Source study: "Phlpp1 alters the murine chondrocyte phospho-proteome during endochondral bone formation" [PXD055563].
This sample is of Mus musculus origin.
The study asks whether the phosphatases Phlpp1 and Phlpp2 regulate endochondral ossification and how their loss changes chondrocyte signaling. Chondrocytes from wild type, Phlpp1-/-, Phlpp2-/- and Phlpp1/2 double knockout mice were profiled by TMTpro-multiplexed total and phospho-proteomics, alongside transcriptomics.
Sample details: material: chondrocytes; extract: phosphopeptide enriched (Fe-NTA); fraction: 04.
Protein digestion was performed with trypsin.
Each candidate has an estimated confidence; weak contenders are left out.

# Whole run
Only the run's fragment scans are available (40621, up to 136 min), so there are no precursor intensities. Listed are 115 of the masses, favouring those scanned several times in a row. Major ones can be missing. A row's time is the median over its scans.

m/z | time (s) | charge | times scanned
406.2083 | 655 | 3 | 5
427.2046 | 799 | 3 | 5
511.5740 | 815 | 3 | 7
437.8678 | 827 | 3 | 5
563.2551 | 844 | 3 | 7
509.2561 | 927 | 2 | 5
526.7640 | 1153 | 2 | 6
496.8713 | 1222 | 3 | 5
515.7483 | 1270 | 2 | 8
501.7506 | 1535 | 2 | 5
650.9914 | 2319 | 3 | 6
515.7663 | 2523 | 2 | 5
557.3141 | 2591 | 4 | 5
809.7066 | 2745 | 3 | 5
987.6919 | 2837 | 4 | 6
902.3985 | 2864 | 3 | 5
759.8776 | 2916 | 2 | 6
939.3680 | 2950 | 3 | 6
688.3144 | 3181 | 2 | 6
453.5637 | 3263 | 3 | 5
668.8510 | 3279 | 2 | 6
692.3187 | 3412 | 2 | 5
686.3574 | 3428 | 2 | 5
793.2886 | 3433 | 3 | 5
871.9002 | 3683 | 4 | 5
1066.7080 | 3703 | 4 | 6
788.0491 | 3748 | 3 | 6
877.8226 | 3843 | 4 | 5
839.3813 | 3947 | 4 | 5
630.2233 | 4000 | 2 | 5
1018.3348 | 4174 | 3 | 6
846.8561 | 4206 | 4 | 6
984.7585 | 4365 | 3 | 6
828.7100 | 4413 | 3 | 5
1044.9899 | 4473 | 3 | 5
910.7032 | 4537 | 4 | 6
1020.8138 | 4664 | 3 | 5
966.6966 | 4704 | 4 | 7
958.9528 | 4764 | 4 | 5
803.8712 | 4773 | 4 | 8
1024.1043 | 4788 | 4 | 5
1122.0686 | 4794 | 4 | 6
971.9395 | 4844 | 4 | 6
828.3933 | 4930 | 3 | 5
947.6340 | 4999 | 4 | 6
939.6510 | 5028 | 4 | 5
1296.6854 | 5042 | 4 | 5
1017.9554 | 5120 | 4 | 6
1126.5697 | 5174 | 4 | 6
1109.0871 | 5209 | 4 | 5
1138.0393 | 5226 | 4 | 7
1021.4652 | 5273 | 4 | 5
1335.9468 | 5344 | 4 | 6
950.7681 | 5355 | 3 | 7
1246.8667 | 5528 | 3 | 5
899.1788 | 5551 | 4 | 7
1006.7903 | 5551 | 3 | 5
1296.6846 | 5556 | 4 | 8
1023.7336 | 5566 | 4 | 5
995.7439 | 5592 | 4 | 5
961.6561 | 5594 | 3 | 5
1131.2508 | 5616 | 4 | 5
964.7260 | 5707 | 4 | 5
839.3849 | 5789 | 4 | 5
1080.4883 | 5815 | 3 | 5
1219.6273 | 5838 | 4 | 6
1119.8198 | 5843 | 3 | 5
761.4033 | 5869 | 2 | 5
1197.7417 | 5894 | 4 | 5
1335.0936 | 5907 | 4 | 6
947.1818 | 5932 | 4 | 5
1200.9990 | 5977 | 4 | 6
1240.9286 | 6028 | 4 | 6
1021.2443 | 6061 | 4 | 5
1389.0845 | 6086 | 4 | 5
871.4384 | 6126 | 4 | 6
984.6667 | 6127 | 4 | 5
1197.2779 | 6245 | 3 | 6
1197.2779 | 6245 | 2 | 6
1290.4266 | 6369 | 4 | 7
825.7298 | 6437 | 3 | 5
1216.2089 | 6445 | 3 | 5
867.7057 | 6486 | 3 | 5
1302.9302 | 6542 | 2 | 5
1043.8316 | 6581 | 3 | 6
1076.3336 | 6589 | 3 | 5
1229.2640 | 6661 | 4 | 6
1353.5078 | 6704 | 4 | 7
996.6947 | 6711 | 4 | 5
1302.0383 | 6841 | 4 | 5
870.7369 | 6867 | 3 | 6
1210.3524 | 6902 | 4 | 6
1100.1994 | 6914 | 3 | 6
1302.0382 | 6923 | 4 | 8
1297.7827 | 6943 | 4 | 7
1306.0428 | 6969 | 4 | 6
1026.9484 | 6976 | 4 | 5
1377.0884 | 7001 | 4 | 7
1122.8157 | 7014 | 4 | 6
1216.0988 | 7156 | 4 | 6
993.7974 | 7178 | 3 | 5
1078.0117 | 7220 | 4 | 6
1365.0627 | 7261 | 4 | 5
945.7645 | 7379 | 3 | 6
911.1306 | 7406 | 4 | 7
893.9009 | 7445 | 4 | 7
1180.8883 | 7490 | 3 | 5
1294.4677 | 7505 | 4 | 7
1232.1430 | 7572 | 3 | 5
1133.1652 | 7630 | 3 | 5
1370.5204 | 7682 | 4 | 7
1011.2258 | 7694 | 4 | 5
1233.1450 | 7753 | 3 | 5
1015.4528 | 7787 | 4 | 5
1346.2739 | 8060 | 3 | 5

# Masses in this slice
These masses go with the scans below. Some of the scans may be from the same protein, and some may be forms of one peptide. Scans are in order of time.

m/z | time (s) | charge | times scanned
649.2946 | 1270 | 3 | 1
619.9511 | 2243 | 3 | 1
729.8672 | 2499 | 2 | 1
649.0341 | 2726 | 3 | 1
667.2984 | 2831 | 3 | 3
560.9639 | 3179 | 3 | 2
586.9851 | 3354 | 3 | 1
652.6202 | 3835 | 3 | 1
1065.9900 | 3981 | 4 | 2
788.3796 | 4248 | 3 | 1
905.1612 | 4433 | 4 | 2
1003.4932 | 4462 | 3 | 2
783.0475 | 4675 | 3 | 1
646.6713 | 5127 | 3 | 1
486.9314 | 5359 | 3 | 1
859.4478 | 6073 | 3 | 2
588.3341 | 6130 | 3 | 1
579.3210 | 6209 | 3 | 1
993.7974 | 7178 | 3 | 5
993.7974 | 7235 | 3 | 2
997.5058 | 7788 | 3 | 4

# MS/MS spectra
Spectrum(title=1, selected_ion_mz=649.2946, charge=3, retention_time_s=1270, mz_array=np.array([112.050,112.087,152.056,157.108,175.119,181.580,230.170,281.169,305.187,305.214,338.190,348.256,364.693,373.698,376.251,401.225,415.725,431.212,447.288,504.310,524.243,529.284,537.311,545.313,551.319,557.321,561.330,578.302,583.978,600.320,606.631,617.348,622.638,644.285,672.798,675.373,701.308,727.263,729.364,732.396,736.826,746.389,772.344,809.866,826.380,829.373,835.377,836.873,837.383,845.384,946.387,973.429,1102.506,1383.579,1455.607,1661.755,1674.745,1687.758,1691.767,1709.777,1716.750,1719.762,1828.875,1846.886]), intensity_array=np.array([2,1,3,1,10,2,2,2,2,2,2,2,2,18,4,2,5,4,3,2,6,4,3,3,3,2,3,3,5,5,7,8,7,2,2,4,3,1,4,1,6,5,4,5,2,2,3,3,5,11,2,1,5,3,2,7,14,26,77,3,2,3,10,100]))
Candidates:
1) [+304.2071]-AAGGGGGS[+79.9663]GEDEAQSRR (confidence 0.99)
Annotation:
373.698 → y6(2+)
175.119 → y1
617.348 → y5
524.243 → y9(2+)
736.826 → y16-H3PO4(2+)
746.389 → y6
600.320 → y5-NH3
1102.506 → b11-H3PO4
431.212 → y7(2+)
729.364 → y6-NH3
675.373 → b6
376.251 → b1
529.284 → y4-NH3
447.288 → b2
561.330 → b4
701.308 → y15-H3PO4(2+)
364.693 → y6-H2O(2+)
401.225 → y3-NH3
644.285 → y13-H3PO4(2+)
672.798 → y14-H3PO4(2+)
348.256 → a1
504.310 → b3
305.214 → whole tag
732.396 → b7
157.108 → y1-H2O
112.087 → imm(R-NH3)
973.429 → y8-NH3

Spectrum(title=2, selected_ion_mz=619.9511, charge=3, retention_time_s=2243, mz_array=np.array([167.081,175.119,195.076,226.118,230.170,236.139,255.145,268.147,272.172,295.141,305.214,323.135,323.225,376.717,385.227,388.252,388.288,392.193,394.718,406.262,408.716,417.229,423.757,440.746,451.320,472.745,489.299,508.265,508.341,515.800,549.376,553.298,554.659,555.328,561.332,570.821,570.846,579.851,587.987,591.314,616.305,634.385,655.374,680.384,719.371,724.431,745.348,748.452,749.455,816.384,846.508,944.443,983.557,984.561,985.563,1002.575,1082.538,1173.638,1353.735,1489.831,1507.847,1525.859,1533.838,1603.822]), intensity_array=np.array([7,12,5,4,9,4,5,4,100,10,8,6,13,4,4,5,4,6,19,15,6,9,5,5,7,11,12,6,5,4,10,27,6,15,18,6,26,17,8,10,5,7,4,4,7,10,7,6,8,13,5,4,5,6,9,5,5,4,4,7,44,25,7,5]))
Candidates:
1) [+304.2071]-TM[+15.9949]PS[+79.9663]PQAETQDPR (confidence 0.99)
Annotation:
272.172 → y2
553.298 → b2
406.262 → b1
816.384 → y7
489.299 → b2-CH4SO
175.119 → y1
305.214 → whole tag
719.371 → b4-H3PO4
745.348 → y6
255.145 → y2-NH3
616.305 → y5
944.443 → y8

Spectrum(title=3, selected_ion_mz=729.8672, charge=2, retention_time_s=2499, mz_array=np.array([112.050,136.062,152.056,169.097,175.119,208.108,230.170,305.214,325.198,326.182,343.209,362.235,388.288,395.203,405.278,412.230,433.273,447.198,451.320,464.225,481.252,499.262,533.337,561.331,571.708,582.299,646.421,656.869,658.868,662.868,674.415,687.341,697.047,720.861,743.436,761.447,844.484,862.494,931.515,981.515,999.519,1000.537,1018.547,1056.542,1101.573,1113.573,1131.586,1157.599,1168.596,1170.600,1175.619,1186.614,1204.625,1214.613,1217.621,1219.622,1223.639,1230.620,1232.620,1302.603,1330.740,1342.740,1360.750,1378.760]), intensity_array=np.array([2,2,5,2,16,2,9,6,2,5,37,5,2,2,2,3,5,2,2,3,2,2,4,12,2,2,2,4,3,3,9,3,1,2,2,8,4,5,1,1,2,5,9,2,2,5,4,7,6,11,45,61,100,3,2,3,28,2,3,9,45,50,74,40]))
Candidates:
1) [+304.2071]-GAQLSTSS[+79.9663]PAR (confidence 0.95)
Annotation:
343.209 → y3
175.119 → y1
561.331 → b3
1018.547 → b8-H3PO4
674.415 → b4
761.447 → b5
305.214 → whole tag
433.273 → b2
862.494 → b6
326.182 → y3-NH3
362.235 → b1
533.337 → a3
844.484 → b6-H2O
412.230 → y4-H3PO4
687.341 → y7-H3PO4
405.278 → a2
325.198 → y3-H2O
743.436 → b5-H2O
646.421 → a4
999.519 → y10-H3PO4
720.861 → prec-H2O(2+)
499.262 → y5-H3PO4
931.515 → b7-H2O

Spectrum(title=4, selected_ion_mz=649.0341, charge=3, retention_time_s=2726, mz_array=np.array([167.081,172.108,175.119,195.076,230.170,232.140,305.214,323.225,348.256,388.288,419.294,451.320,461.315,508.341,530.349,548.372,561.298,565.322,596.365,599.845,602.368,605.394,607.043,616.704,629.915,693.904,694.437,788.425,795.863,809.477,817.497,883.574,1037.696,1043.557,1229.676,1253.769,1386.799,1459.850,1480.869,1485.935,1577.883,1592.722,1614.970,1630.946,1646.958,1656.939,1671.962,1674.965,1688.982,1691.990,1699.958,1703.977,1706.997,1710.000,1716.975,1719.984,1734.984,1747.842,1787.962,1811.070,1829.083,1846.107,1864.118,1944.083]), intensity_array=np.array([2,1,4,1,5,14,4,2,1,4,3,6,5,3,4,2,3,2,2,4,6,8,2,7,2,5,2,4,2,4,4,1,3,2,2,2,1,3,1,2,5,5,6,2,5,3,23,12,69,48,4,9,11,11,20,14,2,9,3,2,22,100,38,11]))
Candidates:
1) [+304.2071]-RPK[+304.2071]S[+79.9663]NITVEGR (confidence 0.90)
Annotation:
232.140 → y2
693.904 → y10-H3PO4(2+)
461.315 → b1
175.119 → y1
530.349 → b4-H3PO4(2+)
788.425 → y7
305.214 → whole tag
561.298 → y5
694.437 → b7-H3PO4(2+)
1386.799 → y10-H3PO4

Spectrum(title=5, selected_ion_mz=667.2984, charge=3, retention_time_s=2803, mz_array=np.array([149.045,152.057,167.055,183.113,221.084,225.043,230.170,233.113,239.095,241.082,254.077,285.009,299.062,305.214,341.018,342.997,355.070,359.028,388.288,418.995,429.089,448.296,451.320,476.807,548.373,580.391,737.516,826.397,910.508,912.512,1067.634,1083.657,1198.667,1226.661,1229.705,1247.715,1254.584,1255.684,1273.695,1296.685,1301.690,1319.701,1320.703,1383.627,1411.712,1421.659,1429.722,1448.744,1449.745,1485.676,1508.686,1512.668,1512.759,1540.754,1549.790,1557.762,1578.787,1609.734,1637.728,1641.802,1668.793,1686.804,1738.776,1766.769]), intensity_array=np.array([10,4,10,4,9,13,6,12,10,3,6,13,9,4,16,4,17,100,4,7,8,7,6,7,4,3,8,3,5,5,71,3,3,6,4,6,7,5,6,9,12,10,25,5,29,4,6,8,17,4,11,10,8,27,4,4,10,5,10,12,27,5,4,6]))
Candidates:
1) [+304.2071]-K[+304.2071]GTGDC[+57.0215]S[+79.9663]DEEVD (confidence 0.99)
Annotation:
1067.634 → b5
1411.712 → b8-H3PO4
1540.754 → b9-H3PO4
233.113 → y2
1296.685 → b7-H3PO4
737.516 → b1
448.296 → b3(2+)
476.807 → b4(2+)
305.214 → whole tag

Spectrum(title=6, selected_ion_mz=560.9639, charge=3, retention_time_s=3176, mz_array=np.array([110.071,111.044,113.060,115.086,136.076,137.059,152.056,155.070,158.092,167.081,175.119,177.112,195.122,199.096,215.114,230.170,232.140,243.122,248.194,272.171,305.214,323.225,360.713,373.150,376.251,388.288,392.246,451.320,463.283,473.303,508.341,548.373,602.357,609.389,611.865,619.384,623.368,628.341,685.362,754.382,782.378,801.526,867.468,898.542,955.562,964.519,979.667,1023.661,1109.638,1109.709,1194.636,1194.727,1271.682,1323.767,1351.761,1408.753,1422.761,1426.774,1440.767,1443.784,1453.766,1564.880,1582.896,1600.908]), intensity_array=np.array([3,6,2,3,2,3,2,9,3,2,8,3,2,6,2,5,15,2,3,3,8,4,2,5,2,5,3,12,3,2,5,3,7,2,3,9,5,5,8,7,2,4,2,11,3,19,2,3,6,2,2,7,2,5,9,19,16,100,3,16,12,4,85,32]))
Candidates:
1) [+304.2071]-SARPLS[+79.9663]GPGIEGR (confidence 0.99)
Annotation:
964.519 → y10-H3PO4
232.140 → y2
898.542 → b6-H3PO4
619.384 → b3
1351.761 → b11-H3PO4
685.362 → y7
175.119 → y1
305.214 → whole tag
754.382 → y8-H3PO4
602.357 → b3-NH3
1109.638 → b9-H3PO4
628.341 → y6
611.865 → b10-H3PO4(2+)
392.246 → b1
955.562 → b7-H3PO4
158.092 → y1-NH3
463.283 → b2
867.468 → y9-H3PO4
215.114 → y2-NH3

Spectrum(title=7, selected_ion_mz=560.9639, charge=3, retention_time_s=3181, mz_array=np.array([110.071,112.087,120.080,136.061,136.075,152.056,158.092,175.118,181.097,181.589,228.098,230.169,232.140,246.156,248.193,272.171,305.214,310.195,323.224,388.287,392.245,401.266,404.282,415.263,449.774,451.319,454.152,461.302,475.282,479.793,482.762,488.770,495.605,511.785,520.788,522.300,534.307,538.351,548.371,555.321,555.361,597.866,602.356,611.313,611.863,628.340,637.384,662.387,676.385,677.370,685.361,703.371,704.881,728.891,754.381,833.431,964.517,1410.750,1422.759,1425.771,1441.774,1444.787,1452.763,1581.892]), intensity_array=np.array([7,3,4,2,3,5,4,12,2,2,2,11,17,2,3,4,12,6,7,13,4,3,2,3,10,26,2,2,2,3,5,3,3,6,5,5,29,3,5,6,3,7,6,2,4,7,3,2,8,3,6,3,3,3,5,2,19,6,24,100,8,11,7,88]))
Same precursor as scan 6 and at about the same time. Shared peaks include scan 6's b1, y1, y2, y6 and y7.
Candidates:
1) [+304.2071]-SARPLS[+79.9663]GPGIEGR (confidence 0.99)
Annotation:
964.517 → y10-H3PO4
232.140 → y2
175.118 → y1
305.214 → whole tag
449.774 → b6-H3PO4(2+)
676.385 → b11-H3PO4(2+)
628.340 → y6
602.356 → b3-NH3
685.361 → y7
310.195 → b3(2+)
555.321 → b9-H3PO4(2+)
482.762 → y10-H3PO4(2+)
754.381 → y8-H3PO4
158.092 → y1-NH3
392.245 → b1
611.863 → b10-H3PO4(2+)
415.263 → b5(2+)
112.087 → imm(R-NH3)
611.313 → y6-NH3
181.097 → y3(2+)

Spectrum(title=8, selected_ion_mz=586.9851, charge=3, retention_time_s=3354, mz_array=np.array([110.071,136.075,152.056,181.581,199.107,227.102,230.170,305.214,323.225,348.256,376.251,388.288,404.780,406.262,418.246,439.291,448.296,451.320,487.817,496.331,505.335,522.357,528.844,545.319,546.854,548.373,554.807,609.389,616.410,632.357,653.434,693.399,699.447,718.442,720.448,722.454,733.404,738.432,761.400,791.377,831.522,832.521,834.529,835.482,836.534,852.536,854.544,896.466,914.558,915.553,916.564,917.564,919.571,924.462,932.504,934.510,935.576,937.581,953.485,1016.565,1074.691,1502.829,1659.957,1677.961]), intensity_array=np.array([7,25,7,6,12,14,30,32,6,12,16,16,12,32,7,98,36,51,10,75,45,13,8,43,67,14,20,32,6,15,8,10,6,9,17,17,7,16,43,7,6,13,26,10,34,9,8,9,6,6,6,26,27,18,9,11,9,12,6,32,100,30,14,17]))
Candidates:
1) [+304.2071]-TPEEYPESAK[+304.2071] (confidence 0.99)
Annotation:
451.320 → y1
505.335 → y2-NH3
761.400 → b4
406.262 → b1
305.214 → whole tag
609.389 → y3
136.075 → imm(Y)
924.462 → b5
738.432 → y4
632.357 → b3
522.357 → y2
835.482 → y5
896.466 → a5
418.246 → y5(2+)
733.404 → a4

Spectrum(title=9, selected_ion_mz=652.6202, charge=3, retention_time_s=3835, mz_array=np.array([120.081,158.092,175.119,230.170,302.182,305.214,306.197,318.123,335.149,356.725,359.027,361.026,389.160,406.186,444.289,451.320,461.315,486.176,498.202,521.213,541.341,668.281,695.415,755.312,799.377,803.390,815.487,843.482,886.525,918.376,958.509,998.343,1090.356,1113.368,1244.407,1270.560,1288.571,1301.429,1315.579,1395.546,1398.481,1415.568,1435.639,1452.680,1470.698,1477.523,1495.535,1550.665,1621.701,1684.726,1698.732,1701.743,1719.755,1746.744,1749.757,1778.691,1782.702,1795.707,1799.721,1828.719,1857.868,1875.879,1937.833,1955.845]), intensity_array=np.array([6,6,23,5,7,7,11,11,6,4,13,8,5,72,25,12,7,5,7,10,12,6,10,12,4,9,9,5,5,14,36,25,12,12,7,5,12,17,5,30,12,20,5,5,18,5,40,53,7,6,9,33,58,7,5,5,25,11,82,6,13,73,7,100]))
Candidates:
1) [+304.2071]-RPPGMDY[+79.9663]SFDAC[+57.0215]R (confidence 0.99)
Annotation:
1955.845 → prec
406.186 → y3
1550.665 → b10
1495.535 → y12
958.509 → b6
998.343 → y7
175.119 → y1
1301.429 → y10
1398.481 → y11
755.312 → y6
1288.571 → b8
1113.368 → y8
541.341 → b2-NH3
318.123 → y2-NH3
695.415 → b4-NH3
521.213 → y4
815.487 → a5
305.214 → whole tag
1621.701 → b11
498.202 → internal PPGMD
461.315 → b1
1244.407 → y9
335.149 → y2
668.281 → y5
158.092 → y1-NH3
120.081 → imm(F)
1435.639 → b9
1270.560 → b8-H2O
843.482 → b5
389.160 → y3-NH3
1477.523 → y12-H2O
356.725 → b4(2+)

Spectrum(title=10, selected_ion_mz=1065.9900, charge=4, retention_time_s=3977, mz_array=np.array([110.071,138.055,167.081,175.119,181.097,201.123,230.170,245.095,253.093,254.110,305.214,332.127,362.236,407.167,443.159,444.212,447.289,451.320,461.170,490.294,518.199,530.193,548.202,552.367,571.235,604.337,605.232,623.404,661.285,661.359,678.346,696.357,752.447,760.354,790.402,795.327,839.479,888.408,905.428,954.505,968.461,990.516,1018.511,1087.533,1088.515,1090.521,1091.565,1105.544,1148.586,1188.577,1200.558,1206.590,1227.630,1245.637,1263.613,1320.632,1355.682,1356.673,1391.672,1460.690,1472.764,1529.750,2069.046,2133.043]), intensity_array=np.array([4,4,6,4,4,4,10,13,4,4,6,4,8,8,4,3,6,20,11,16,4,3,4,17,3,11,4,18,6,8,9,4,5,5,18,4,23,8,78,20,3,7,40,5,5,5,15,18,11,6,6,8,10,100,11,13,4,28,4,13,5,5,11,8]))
Candidates:
1) [+304.2071]-GQNGEDLSTGGAS[+79.9663]PSAEGEPM[+15.9949]SESLVQPGHDSEATK[+304.2071] (confidence 0.85)
2) [+304.2071]-GQNGEDLSTGGASPS[+79.9663]AEGEPM[+15.9949]SESLVQPGHDSEATK[+304.2071] (confidence 0.10)
The site of the modification is ambiguous.
Annotation, taking the likeliest candidate:
1245.637 → y9
905.428 → b6
1018.511 → b7
1356.673 → y10-NH3
839.479 → y5
954.505 → y6
451.320 → y1
790.402 → b5
1105.544 → b8
623.404 → y3
552.367 → y2
490.294 → b2
1091.565 → y7
245.095 → internal PM[+15.9949]
1320.632 → b11
1460.690 → b13-H3PO4
604.337 → b3
2069.046 → y17-CH4SO
461.170 → internal EPM[+15.9949]S
1148.586 → y8
1263.613 → b10
1227.630 → y9-H2O
678.346 → y10-H2O(2+)
362.236 → b1
661.359 → b4
407.167 → internal PGHD
2133.043 → y17
1206.590 → b9
888.408 → b6-NH3
990.516 → a7
305.214 → whole tag
1188.577 → b9-H2O
661.285 → internal PM[+15.9949]SESL
752.447 → y4
1087.533 → b8-H2O
1472.764 → y11
1088.515 → b8-NH3
201.123 → internal LS
1355.682 → y10-H2O
332.127 → internal PM[+15.9949]S
1391.672 → b12
110.071 → imm(H)
548.202 → internal PM[+15.9949]SES
253.093 → internal HD
571.235 → internal PSAEGE

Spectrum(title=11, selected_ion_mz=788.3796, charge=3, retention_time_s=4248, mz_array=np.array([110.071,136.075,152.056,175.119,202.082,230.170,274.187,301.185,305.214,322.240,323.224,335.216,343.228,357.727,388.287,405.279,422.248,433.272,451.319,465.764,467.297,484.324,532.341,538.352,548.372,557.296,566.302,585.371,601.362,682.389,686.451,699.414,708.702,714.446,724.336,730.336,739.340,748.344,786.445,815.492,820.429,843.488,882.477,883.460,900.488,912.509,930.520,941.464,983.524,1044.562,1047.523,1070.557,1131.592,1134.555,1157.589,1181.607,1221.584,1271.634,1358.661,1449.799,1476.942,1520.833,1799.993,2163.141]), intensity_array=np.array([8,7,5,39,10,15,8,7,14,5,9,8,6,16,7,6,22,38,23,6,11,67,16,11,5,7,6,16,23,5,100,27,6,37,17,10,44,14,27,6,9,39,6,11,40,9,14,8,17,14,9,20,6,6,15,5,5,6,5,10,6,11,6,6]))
Candidates:
1) [+304.2071]-QVS[+79.9663]LESNSSM[+15.9949]NSNTPLVR (confidence 0.99)
Annotation:
484.324 → y4
900.488 → y8
175.119 → y1
843.488 → b5-H3PO4
433.272 → b1
714.446 → b4-H3PO4
786.445 → y7
699.414 → y6
601.362 → b3-H3PO4
1070.557 → y10-CH4SO
983.524 → y9-CH4SO
585.371 → y5
532.341 → b2
1157.589 → y11-CH4SO
930.520 → b6-H3PO4
305.214 → whole tag
1044.562 → b7-H3PO4
467.297 → y4-NH3
883.460 → y8-NH3
202.082 → internal SN
1047.523 → y9
941.464 → b5
274.187 → y2
1134.555 → y10
1271.634 → y12-CH4SO
405.279 → a1
882.477 → y8-H2O
1131.592 → b8-H3PO4
1358.661 → y13-CH4SO
1221.584 → y11
682.389 → y6-NH3

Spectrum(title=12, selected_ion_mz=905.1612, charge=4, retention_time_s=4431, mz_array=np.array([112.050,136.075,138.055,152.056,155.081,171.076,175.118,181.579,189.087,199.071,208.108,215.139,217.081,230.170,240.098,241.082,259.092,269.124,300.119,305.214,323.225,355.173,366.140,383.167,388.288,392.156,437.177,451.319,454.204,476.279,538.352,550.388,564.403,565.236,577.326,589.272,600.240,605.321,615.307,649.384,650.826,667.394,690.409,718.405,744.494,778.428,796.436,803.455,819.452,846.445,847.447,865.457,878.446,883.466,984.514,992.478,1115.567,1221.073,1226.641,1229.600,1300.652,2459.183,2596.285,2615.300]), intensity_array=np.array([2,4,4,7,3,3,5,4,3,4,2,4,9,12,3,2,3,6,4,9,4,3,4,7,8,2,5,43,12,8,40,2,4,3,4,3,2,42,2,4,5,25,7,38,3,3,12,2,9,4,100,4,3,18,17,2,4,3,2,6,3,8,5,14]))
Candidates:
1) [+304.2071]-GNEIEPGNNAYGS[+79.9663]QSDTDASELTSEESK[+304.2071] (confidence 0.30)
2) [+304.2071]-GNEIEPGNNAYGSQS[+79.9663]DTDASELTSEESK[+304.2071] (confidence 0.25)
3) [+304.2071]-GNEIEPGNNAYGSQSDTDAS[+79.9663]ELTSEESK[+304.2071] (confidence 0.25)
4) [+304.2071]-GNEIEPGNNAYGSQSDT[+79.9663]DASELTSEESK[+304.2071] (confidence 0.15)
The site of the modification is ambiguous.
Annotation, taking the likeliest candidate:
847.447 → b5
451.319 → y1
605.321 → b3
538.352 → y2
718.405 → b4
667.394 → y3
883.466 → y5
984.514 → y6
796.436 → y4
454.204 → internal PGNNA
305.214 → whole tag
217.081 → internal DT
819.452 → a5
476.279 → b2
690.409 → a4
383.167 → internal PGNN
269.124 → internal PGN
1229.600 → b9
865.457 → y5-H2O
649.384 → y3-H2O
136.075 → imm(Y)
215.139 → internal LT
1115.567 → b8
199.071 → internal DT-H2O
577.326 → a3
155.081 → internal PG
1300.652 → b10
171.076 → internal TS-H2O
778.428 → y4-H2O
259.092 → internal EE
189.087 → internal TS
241.082 → internal EE-H2O
1226.641 → y8

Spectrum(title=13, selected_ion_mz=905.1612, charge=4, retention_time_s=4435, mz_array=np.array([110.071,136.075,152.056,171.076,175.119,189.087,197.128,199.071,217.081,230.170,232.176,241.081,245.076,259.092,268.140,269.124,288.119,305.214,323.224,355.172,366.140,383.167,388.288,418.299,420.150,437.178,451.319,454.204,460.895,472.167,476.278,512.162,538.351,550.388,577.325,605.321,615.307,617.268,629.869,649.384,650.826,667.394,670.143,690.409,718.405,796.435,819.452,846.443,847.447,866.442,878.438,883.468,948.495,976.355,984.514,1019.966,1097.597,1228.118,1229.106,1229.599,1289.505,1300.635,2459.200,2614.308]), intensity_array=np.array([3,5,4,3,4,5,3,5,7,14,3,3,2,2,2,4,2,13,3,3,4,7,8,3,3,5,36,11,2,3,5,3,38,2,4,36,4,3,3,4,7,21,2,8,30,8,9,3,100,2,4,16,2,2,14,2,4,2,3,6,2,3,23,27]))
Candidates:
1) [+304.2071]-GNEIEPGNNAYGSQSDTDAS[+79.9663]ELTSEESK[+304.2071] (confidence 0.55)
2) [+304.2071]-GNEIEPGNNAYGS[+79.9663]QSDTDASELTSEESK[+304.2071] (confidence 0.10)
3) [+304.2071]-GNEIEPGNNAYGSQS[+79.9663]DTDASELTSEESK[+304.2071] (confidence 0.10)
4) [+304.2071]-GNEIEPGNNAYGSQSDT[+79.9663]DASELTSEESK[+304.2071] (confidence 0.05)
The site of the modification is ambiguous.
Annotation, taking the likeliest candidate:
847.447 → b5
538.351 → y2
451.319 → y1
605.321 → b3
718.405 → b4
667.394 → y3
883.468 → y5
984.514 → y6
305.214 → whole tag
454.204 → internal PGNNA
819.452 → a5
796.435 → y4
690.409 → a4
217.081 → internal DT
383.167 → internal PGNN
1229.599 → b9
136.075 → imm(Y)
476.278 → b2
199.071 → internal DT-H2O
189.087 → internal TS
269.124 → internal PGN
577.325 → a3
1097.597 → y7
649.384 → y3-H2O
171.076 → internal TS-H2O
1300.635 → b10
241.081 → internal EE-H2O
617.268 → internal PGNNAY
288.119 → internal TDA
259.092 → internal EE
866.442 → y5-NH3

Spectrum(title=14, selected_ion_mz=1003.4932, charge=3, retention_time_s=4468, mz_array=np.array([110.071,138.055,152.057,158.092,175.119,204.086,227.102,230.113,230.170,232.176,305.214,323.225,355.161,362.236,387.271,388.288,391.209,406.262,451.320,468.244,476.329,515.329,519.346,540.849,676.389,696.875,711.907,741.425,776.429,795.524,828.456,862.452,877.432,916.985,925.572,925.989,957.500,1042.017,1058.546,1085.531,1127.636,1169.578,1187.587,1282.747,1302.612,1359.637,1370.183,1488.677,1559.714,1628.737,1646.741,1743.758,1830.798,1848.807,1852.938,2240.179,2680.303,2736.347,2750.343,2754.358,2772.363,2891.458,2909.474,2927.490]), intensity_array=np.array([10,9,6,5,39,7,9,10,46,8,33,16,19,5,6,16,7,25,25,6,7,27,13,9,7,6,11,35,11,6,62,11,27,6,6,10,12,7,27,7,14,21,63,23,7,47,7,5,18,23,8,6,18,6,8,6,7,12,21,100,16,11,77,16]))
Candidates:
1) [+304.2071]-TLK[+304.2071]ESDS[+79.9663]AEGDETESPEQLVR (confidence 0.98)
Annotation:
1187.587 → y10
828.456 → y7
1359.637 → y12
175.119 → y1
741.425 → y6
305.214 → whole tag
1058.546 → y9
515.329 → y4
406.262 → b1
1282.747 → b6
1628.737 → y15-H3PO4
1169.578 → y10-H2O
355.161 → internal PEQ
1830.798 → y17-H3PO4
1559.714 → y14
519.346 → b2
2736.347 → b20-H3PO4
957.500 → y8
711.907 → b8-H3PO4(2+)
862.452 → b11-H3PO4(2+)
776.429 → b9-H3PO4(2+)
540.849 → b4(2+)
227.102 → internal PE
1852.938 → b12-H3PO4
1042.017 → b14-H3PO4(2+)
476.329 → b3(2+)
1302.612 → y11
676.389 → b7-H3PO4(2+)
1085.531 → b15-H3PO4(2+)
387.271 → y3
468.244 → internal PEQL
1743.758 → y16-H3PO4
158.092 → y1-NH3
1488.677 → y13

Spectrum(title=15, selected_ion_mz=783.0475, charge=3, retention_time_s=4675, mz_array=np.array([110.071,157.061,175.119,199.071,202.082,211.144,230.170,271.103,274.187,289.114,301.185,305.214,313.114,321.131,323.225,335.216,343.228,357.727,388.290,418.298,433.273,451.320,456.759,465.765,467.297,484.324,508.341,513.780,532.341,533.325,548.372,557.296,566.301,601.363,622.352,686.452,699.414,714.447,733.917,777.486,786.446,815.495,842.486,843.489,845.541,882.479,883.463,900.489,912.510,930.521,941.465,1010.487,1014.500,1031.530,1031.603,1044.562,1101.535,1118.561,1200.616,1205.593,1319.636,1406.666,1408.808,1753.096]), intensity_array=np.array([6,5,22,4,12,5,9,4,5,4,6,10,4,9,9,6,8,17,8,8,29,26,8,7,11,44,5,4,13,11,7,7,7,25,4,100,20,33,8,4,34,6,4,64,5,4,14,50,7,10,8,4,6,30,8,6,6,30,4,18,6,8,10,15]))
Compared with scan 11, the neutral mass is about 16.00 Da lighter. The peaks in common include scan 11's b2, b5, y1, y2, y4, y6, y7 and y8. Moved by the same mass: scan 11's y9 to 1031.530, y10 to 1118.561, y11 to 1205.593.
Candidates:
1) [+304.2071]-QVS[+79.9663]LESNSSMNSNTPLVR (confidence 0.99)
Annotation:
843.489 → b5-H3PO4
900.489 → y8
484.324 → y4
786.446 → y7
714.447 → b4-H3PO4
1118.561 → y10
1031.530 → y9
433.273 → b1
601.363 → b3-H3PO4
175.119 → y1
699.414 → y6
1205.593 → y11
883.463 → y8-NH3
532.341 → b2
202.082 → internal SN
467.297 → y4-NH3
930.521 → b6-H3PO4
305.214 → whole tag
941.465 → b5
1406.666 → y13
1044.562 → b7-H3PO4
1101.535 → y10-NH3
1319.636 → y12
1014.500 → y9-NH3
211.144 → internal PL
274.187 → y2
882.479 → y8-H2O
271.103 → internal SNS-H2O
289.114 → internal SNS
1010.487 → b6-H2O

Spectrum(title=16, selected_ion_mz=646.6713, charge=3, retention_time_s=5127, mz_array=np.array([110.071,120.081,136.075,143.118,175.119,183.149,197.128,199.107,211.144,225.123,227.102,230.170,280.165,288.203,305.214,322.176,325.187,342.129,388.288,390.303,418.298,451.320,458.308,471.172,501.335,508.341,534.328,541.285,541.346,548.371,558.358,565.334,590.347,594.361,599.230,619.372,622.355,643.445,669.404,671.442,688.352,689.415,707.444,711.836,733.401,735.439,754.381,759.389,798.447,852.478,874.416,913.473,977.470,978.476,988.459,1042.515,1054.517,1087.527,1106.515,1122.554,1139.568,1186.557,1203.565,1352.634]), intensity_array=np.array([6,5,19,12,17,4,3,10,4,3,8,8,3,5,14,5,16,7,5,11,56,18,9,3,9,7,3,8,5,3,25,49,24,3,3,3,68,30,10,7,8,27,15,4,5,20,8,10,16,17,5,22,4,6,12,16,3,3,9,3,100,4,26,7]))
Candidates:
1) [+304.2071]-IM[+15.9949]GIPEDEQM[+15.9949]GLLR (confidence 0.99)
Annotation:
1139.568 → y10-CH4SO
622.355 → b3
418.298 → b1
565.334 → b2
1203.565 → y10
558.358 → b3-CH4SO
913.473 → y8-CH4SO
735.439 → b4
175.119 → y1
798.447 → y7-CH4SO
1042.515 → y9-CH4SO
707.444 → a4
305.214 → whole tag
390.303 → a1
669.404 → y6-CH4SO
1106.515 → y9
458.308 → y4
501.335 → b2-CH4SO
342.129 → internal PED
671.442 → b4-CH4SO
288.203 → y2
541.346 → y5-CH4SO
733.401 → y6
977.470 → y8
599.230 → internal PEDEQ
471.172 → internal PEDE
594.361 → a3

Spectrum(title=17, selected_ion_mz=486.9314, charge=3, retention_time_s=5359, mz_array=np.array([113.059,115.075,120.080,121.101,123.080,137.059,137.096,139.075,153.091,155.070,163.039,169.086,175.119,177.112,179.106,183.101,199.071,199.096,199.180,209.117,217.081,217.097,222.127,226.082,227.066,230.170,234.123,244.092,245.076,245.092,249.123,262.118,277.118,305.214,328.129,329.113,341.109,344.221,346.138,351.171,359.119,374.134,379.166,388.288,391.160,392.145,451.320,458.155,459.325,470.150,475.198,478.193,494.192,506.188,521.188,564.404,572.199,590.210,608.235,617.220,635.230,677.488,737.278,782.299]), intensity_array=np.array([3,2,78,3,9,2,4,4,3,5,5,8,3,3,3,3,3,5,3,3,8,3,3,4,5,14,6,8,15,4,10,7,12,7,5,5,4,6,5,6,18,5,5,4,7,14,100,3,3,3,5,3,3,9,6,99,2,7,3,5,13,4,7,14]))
Candidates:
1) FEDENFILK[+304.2071] (confidence 0.99)
Annotation:
451.320 → y1
564.404 → y2
120.080 → imm(F)
359.119 → internal DEN
245.076 → internal ED
392.145 → b3
782.299 → b6
635.230 → b5
277.118 → b2
249.123 → a2
506.188 → internal DENF
244.092 → internal EN
217.081 → internal ED-CO
391.160 → internal ENF
305.214 → whole tag
262.118 → internal NF
234.123 → internal NF-CO
521.188 → b4
617.220 → b5-H2O
374.134 → b3-H2O
227.066 → internal ED-H2O
677.488 → y3
341.109 → internal DEN-H2O
226.082 → internal EN-H2O

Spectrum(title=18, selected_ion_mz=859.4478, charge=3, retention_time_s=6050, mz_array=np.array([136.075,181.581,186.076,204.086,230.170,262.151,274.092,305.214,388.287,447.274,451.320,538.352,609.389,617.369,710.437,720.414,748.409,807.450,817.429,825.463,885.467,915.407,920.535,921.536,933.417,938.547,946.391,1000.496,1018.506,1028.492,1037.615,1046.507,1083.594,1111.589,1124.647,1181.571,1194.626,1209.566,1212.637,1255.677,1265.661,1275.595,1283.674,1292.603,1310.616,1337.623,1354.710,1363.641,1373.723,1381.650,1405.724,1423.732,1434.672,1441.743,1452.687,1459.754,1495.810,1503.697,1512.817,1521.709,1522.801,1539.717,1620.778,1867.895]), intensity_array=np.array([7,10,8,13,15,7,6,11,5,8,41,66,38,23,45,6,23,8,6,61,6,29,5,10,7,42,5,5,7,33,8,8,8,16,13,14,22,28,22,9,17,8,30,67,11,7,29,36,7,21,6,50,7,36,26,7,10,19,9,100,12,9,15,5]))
Candidates:
1) [+304.2071]-RSS[+79.9663]MSLYTAASVIDTASK[+304.2071] (confidence 0.55)
2) [+304.2071]-RS[+79.9663]SMSLYTAASVIDTASK[+304.2071] (confidence 0.40)
The site of the modification is ambiguous.
Annotation, taking the likeliest candidate:
1521.709 → b11-H2O
1292.603 → b8-H2O
538.352 → y2
825.463 → y5
710.437 → y4
938.547 → y6
451.320 → y1
609.389 → y3
1363.641 → b9-H2O
1441.743 → b11-H3PO4
1028.492 → b6-H2O
1283.674 → b9-H3PO4
915.407 → b5-H2O
1354.710 → b10-H3PO4
1209.566 → b7
1452.687 → b10
748.409 → b4-H3PO4
617.369 → b3-H3PO4
1212.637 → b8-H3PO4
1381.650 → b9
1111.589 → b7-H3PO4
1620.778 → b12-H2O
1181.571 → a7
1124.647 → y8
1310.616 → b8
305.214 → whole tag
1512.817 → y12-H2O
1539.717 → b11
807.450 → y5-H2O
1046.507 → b6
1037.615 → y7
1434.672 → b10-H2O
1018.506 → a6
136.075 → imm(Y)
933.417 → b5
920.535 → y6-H2O

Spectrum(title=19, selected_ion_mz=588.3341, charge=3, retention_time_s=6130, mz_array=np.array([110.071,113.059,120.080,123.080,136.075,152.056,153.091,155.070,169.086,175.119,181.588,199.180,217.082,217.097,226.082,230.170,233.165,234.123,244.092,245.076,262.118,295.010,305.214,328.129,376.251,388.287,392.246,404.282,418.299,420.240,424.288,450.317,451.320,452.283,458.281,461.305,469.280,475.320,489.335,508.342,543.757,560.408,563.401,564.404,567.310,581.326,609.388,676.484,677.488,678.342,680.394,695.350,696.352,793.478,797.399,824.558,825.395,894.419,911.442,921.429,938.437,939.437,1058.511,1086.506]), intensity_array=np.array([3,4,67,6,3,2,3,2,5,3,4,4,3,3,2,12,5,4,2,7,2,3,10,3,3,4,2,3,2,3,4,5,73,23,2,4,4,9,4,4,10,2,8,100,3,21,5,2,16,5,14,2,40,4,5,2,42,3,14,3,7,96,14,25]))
Relative to scan 17, the neutral mass is about 304.21 Da heavier. Shared peaks include scan 17's y1, y2 and y3. Shifted by that mass: scan 17's b2 to 581.326, b3 to 696.352, b4 to 825.395, b5 to 939.437, b6 to 1086.506.
Candidates:
1) [+304.2071]-FEDENFILK[+304.2071] (confidence 0.99)
Annotation:
564.404 → y2
939.437 → b5
451.320 → y1
120.080 → imm(F)
825.395 → b4
696.352 → b3
1086.506 → b6
452.283 → b1
581.326 → b2
677.488 → y3
911.442 → a5
1058.511 → a6
305.214 → whole tag
245.076 → internal ED
678.342 → b3-H2O
797.399 → a4
234.123 → internal NF-CO
424.288 → a1
921.429 → b5-H2O
217.082 → internal ED-CO
226.082 → internal EN-H2O
244.092 → internal EN
262.118 → internal NF
824.558 → y4

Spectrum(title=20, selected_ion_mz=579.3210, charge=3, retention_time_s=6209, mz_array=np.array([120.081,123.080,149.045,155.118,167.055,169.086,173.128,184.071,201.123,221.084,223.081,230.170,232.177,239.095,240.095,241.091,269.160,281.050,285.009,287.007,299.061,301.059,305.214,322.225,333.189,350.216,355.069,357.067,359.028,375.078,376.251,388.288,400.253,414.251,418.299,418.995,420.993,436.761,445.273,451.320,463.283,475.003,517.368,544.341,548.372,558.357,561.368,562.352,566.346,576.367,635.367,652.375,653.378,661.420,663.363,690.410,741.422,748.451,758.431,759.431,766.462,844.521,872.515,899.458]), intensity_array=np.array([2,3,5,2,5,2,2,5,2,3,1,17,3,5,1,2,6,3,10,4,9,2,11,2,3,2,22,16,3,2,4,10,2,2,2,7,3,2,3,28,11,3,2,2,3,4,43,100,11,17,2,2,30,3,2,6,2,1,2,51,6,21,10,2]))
Candidates:
1) [+304.2071]-ASINS[+79.9663]LLSDK[+304.2071] (confidence 0.99)
Annotation:
759.431 → b5-H3PO4
653.378 → y3
451.320 → y1
576.367 → b3
305.214 → whole tag
566.346 → y2
463.283 → b2
872.515 → b6-H3PO4
690.410 → b4
766.462 → y4
376.251 → b1
558.357 → b3-H2O
548.372 → a3
445.273 → b2-H2O
635.367 → y3-H2O
748.451 → y4-H2O

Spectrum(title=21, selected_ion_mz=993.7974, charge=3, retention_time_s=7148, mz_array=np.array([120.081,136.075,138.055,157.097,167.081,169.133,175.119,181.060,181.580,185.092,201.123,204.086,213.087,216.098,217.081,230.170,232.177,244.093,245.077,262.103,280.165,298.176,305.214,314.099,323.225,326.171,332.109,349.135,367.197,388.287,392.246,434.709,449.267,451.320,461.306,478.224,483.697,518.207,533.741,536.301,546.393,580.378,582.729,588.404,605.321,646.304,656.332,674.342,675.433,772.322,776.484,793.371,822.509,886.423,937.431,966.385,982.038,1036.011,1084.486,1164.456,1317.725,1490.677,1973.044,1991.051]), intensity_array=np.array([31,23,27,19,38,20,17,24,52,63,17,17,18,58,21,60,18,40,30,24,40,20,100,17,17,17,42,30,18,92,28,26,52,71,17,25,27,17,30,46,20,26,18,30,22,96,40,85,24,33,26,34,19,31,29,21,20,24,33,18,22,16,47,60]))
Candidates:
1) [+304.2071]-SGSS[+79.9663]S[+79.9663]PDSEITELK[+304.2071]FPSISQD (confidence 0.85)
Annotation:
305.214 → whole tag
646.304 → y6
449.267 → b2
536.301 → b3
332.109 → y3-NH3
280.165 → internal PSI-H2O
244.093 → y2-H2O
793.371 → y7
772.322 → b5-H3PO4
120.081 → imm(F)
245.077 → y2-NH3
349.135 → y3
392.246 → b1
776.484 → internal TELK[+304.2071]
262.103 → y2
675.433 → internal ELK[+304.2071]
605.321 → b4-H3PO4
298.176 → internal PSI
822.509 → internal ELK[+304.2071]F

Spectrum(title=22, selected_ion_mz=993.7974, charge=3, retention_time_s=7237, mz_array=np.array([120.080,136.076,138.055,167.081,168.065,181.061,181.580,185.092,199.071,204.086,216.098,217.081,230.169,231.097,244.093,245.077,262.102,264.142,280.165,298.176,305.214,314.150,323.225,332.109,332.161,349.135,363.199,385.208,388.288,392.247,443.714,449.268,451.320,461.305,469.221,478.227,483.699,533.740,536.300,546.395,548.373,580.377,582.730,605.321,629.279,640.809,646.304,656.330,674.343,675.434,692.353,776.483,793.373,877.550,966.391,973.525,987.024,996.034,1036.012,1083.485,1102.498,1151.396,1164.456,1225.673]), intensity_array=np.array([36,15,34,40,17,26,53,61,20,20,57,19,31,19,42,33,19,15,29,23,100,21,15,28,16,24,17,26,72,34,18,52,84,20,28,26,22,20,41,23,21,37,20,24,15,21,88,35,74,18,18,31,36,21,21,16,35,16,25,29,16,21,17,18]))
Same precursor as scan 21. A modification may sit on another residue here, which would move the fragments between the two sites. The peaks in common include that scan's b1, b2, b3, y2, y3, y6 and y7.
Candidates:
1) [+304.2071]-SGSSS[+79.9663]PDS[+79.9663]EITELK[+304.2071]FPSISQD (confidence 0.55)
2) [+304.2071]-SGSS[+79.9663]SPDS[+79.9663]EITELK[+304.2071]FPSISQD (confidence 0.15)
3) [+304.2071]-SGSS[+79.9663]S[+79.9663]PDSEITELK[+304.2071]FPSISQD (confidence 0.10)
The site of the modification is ambiguous.
Annotation, taking the likeliest candidate:
305.214 → whole tag
646.304 → y6
449.268 → b2
244.093 → y2-H2O
536.300 → b3
120.080 → imm(F)
793.373 → y7
392.247 → b1
245.077 → y2-NH3
776.483 → internal TELK[+304.2071]
280.165 → internal PSI-H2O
332.109 → y3-NH3
385.208 → internal PSIS
349.135 → y3
605.321 → b4-H2O
298.176 → internal PSI
1151.396 → b8-H2O
314.150 → internal FPS-H2O
262.102 → y2
1225.673 → y8
692.353 → b5-H3PO4
675.434 → internal ELK[+304.2071]
332.161 → internal FPS
629.279 → y6-NH3

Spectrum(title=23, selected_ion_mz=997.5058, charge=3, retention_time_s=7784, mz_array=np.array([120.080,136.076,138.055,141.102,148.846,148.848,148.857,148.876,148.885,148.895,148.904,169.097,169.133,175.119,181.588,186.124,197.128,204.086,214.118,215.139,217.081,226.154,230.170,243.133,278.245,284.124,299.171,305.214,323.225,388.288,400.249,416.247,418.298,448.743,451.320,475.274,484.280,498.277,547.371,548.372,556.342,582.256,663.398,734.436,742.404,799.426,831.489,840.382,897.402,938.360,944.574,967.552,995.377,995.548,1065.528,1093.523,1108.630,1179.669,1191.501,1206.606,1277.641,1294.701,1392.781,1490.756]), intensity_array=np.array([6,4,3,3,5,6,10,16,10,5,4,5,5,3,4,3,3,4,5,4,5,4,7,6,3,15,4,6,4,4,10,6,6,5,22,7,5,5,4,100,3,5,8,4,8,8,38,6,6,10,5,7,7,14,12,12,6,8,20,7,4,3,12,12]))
Candidates:
1) [+304.2071]-LS[+79.9663]S[+79.9663]GEGPVLANVSELELPADPK[+304.2071] (confidence 0.99)
Annotation:
548.372 → y2
831.489 → y5
451.320 → y1
1191.501 → b8
284.124 → internal EGP
1093.523 → b8-H3PO4
1490.756 → b12-H3PO4
938.360 → b5
663.398 → y3
995.377 → b6
1206.606 → b9-H3PO4
243.133 → internal EL
840.382 → b5-H3PO4
416.247 → y5(2+)
418.298 → b1
897.402 → b6-H3PO4
305.214 → whole tag
214.118 → internal NV
217.081 → internal SE
944.574 → y6
169.133 → internal PV-CO
169.097 → internal PA
299.171 → internal LAN
734.436 → y4
215.139 → internal EL-CO
1277.641 → b10-H3PO4
197.128 → internal PV
141.102 → internal PA-CO
186.124 → internal NV-CO

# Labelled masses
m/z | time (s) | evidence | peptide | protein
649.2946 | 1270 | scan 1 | [+304.2071]-AAGGGGGS[+79.9663]GEDEAQSRR | Golph3
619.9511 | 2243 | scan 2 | [+304.2071]-TM[+15.9949]PS[+79.9663]PQAETQDPR | Dennd1a
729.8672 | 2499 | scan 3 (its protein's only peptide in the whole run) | [+304.2071]-GAQLSTSS[+79.9663]PAR | Gas2l1 (rests on one peptide)
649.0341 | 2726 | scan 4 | [+304.2071]-RPK[+304.2071]S[+79.9663]NITVEGR | Dennd1a
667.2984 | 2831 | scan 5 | [+304.2071]-K[+304.2071]GTGDC[+57.0215]S[+79.9663]DEEVD | Myh9
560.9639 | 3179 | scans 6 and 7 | [+304.2071]-SARPLS[+79.9663]GPGIEGR | Arhgef17
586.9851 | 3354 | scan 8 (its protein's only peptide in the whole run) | [+304.2071]-TPEEYPESAK[+304.2071] | Ddah1 (rests on one peptide)
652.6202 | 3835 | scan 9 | [+304.2071]-RPPGMDY[+79.9663]SFDAC[+57.0215]R | Fgfr3
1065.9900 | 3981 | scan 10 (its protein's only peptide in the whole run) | [+304.2071]-GQNGEDLSTGGAS[+79.9663]PSAEGEPM[+15.9949]SESLVQPGHDSEATK[+304.2071] (site uncertain) | Hexim1 (rests on one peptide)
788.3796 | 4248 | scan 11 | [+304.2071]-QVS[+79.9663]LESNSSM[+15.9949]NSNTPLVR | Fgfr3
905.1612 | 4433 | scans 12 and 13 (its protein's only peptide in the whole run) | [+304.2071]-GNEIEPGNNAYGSQSDTDAS[+79.9663]ELTSEESK[+304.2071] (site uncertain) | Abcb1b (rests on one peptide)
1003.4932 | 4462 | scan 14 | [+304.2071]-TLK[+304.2071]ESDS[+79.9663]AEGDETESPEQLVR | Dennd1a
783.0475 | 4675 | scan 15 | [+304.2071]-QVS[+79.9663]LESNSSMNSNTPLVR | Fgfr3
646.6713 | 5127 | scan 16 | [+304.2071]-IM[+15.9949]GIPEDEQM[+15.9949]GLLR | Myh9
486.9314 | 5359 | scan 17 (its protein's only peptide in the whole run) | FEDENFILK[+304.2071] | Ppia (rests on one peptide)
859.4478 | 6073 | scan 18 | [+304.2071]-RSS[+79.9663]MSLYTAASVIDTASK[+304.2071] (site uncertain) | Arhgef17
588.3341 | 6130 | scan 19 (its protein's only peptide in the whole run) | [+304.2071]-FEDENFILK[+304.2071] | Ppia (rests on one peptide)
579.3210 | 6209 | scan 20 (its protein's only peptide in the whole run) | [+304.2071]-ASINS[+79.9663]LLSDK[+304.2071] | Atp7a (rests on one peptide)
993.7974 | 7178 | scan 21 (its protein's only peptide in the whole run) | [+304.2071]-SGSS[+79.9663]S[+79.9663]PDSEITELK[+304.2071]FPSISQD | Ctps1 (rests on one peptide)
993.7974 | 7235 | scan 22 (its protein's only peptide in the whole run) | [+304.2071]-SGSSS[+79.9663]PDS[+79.9663]EITELK[+304.2071]FPSISQD (site uncertain) | Ctps1 (rests on one peptide)
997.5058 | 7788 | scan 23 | [+304.2071]-LS[+79.9663]S[+79.9663]GEGPVLANVSELELPADPK[+304.2071] | Fgfr3

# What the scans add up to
- Scans 2, 4 and 14: 3 peptides of DENN domain-containing protein 1A (Dennd1a, Q8K382). These scans cover residues 470-482, 507-517 and 532-552 of its 1016 residues.
- Scans 5 and 16: 2 peptides of Myosin-9 (Myh9, Q8VDD5). These scans cover residues 328-341 and 1937-1948 of its 1960 residues.
- Scans 6, 7 and 18: 2 peptides of Rho guanine nucleotide exchange factor 17 (Arhgef17, Q80U35). These scans cover residues 184-196 and 1322-1339 of its 2057 residues.
- Scans 9, 11, 15 and 23: 3 peptides of Fibroblast growth factor receptor 3 (Fgfr3, Q61851). These scans cover residues 416-433, 437-458 and 565-577 of its 801 residues.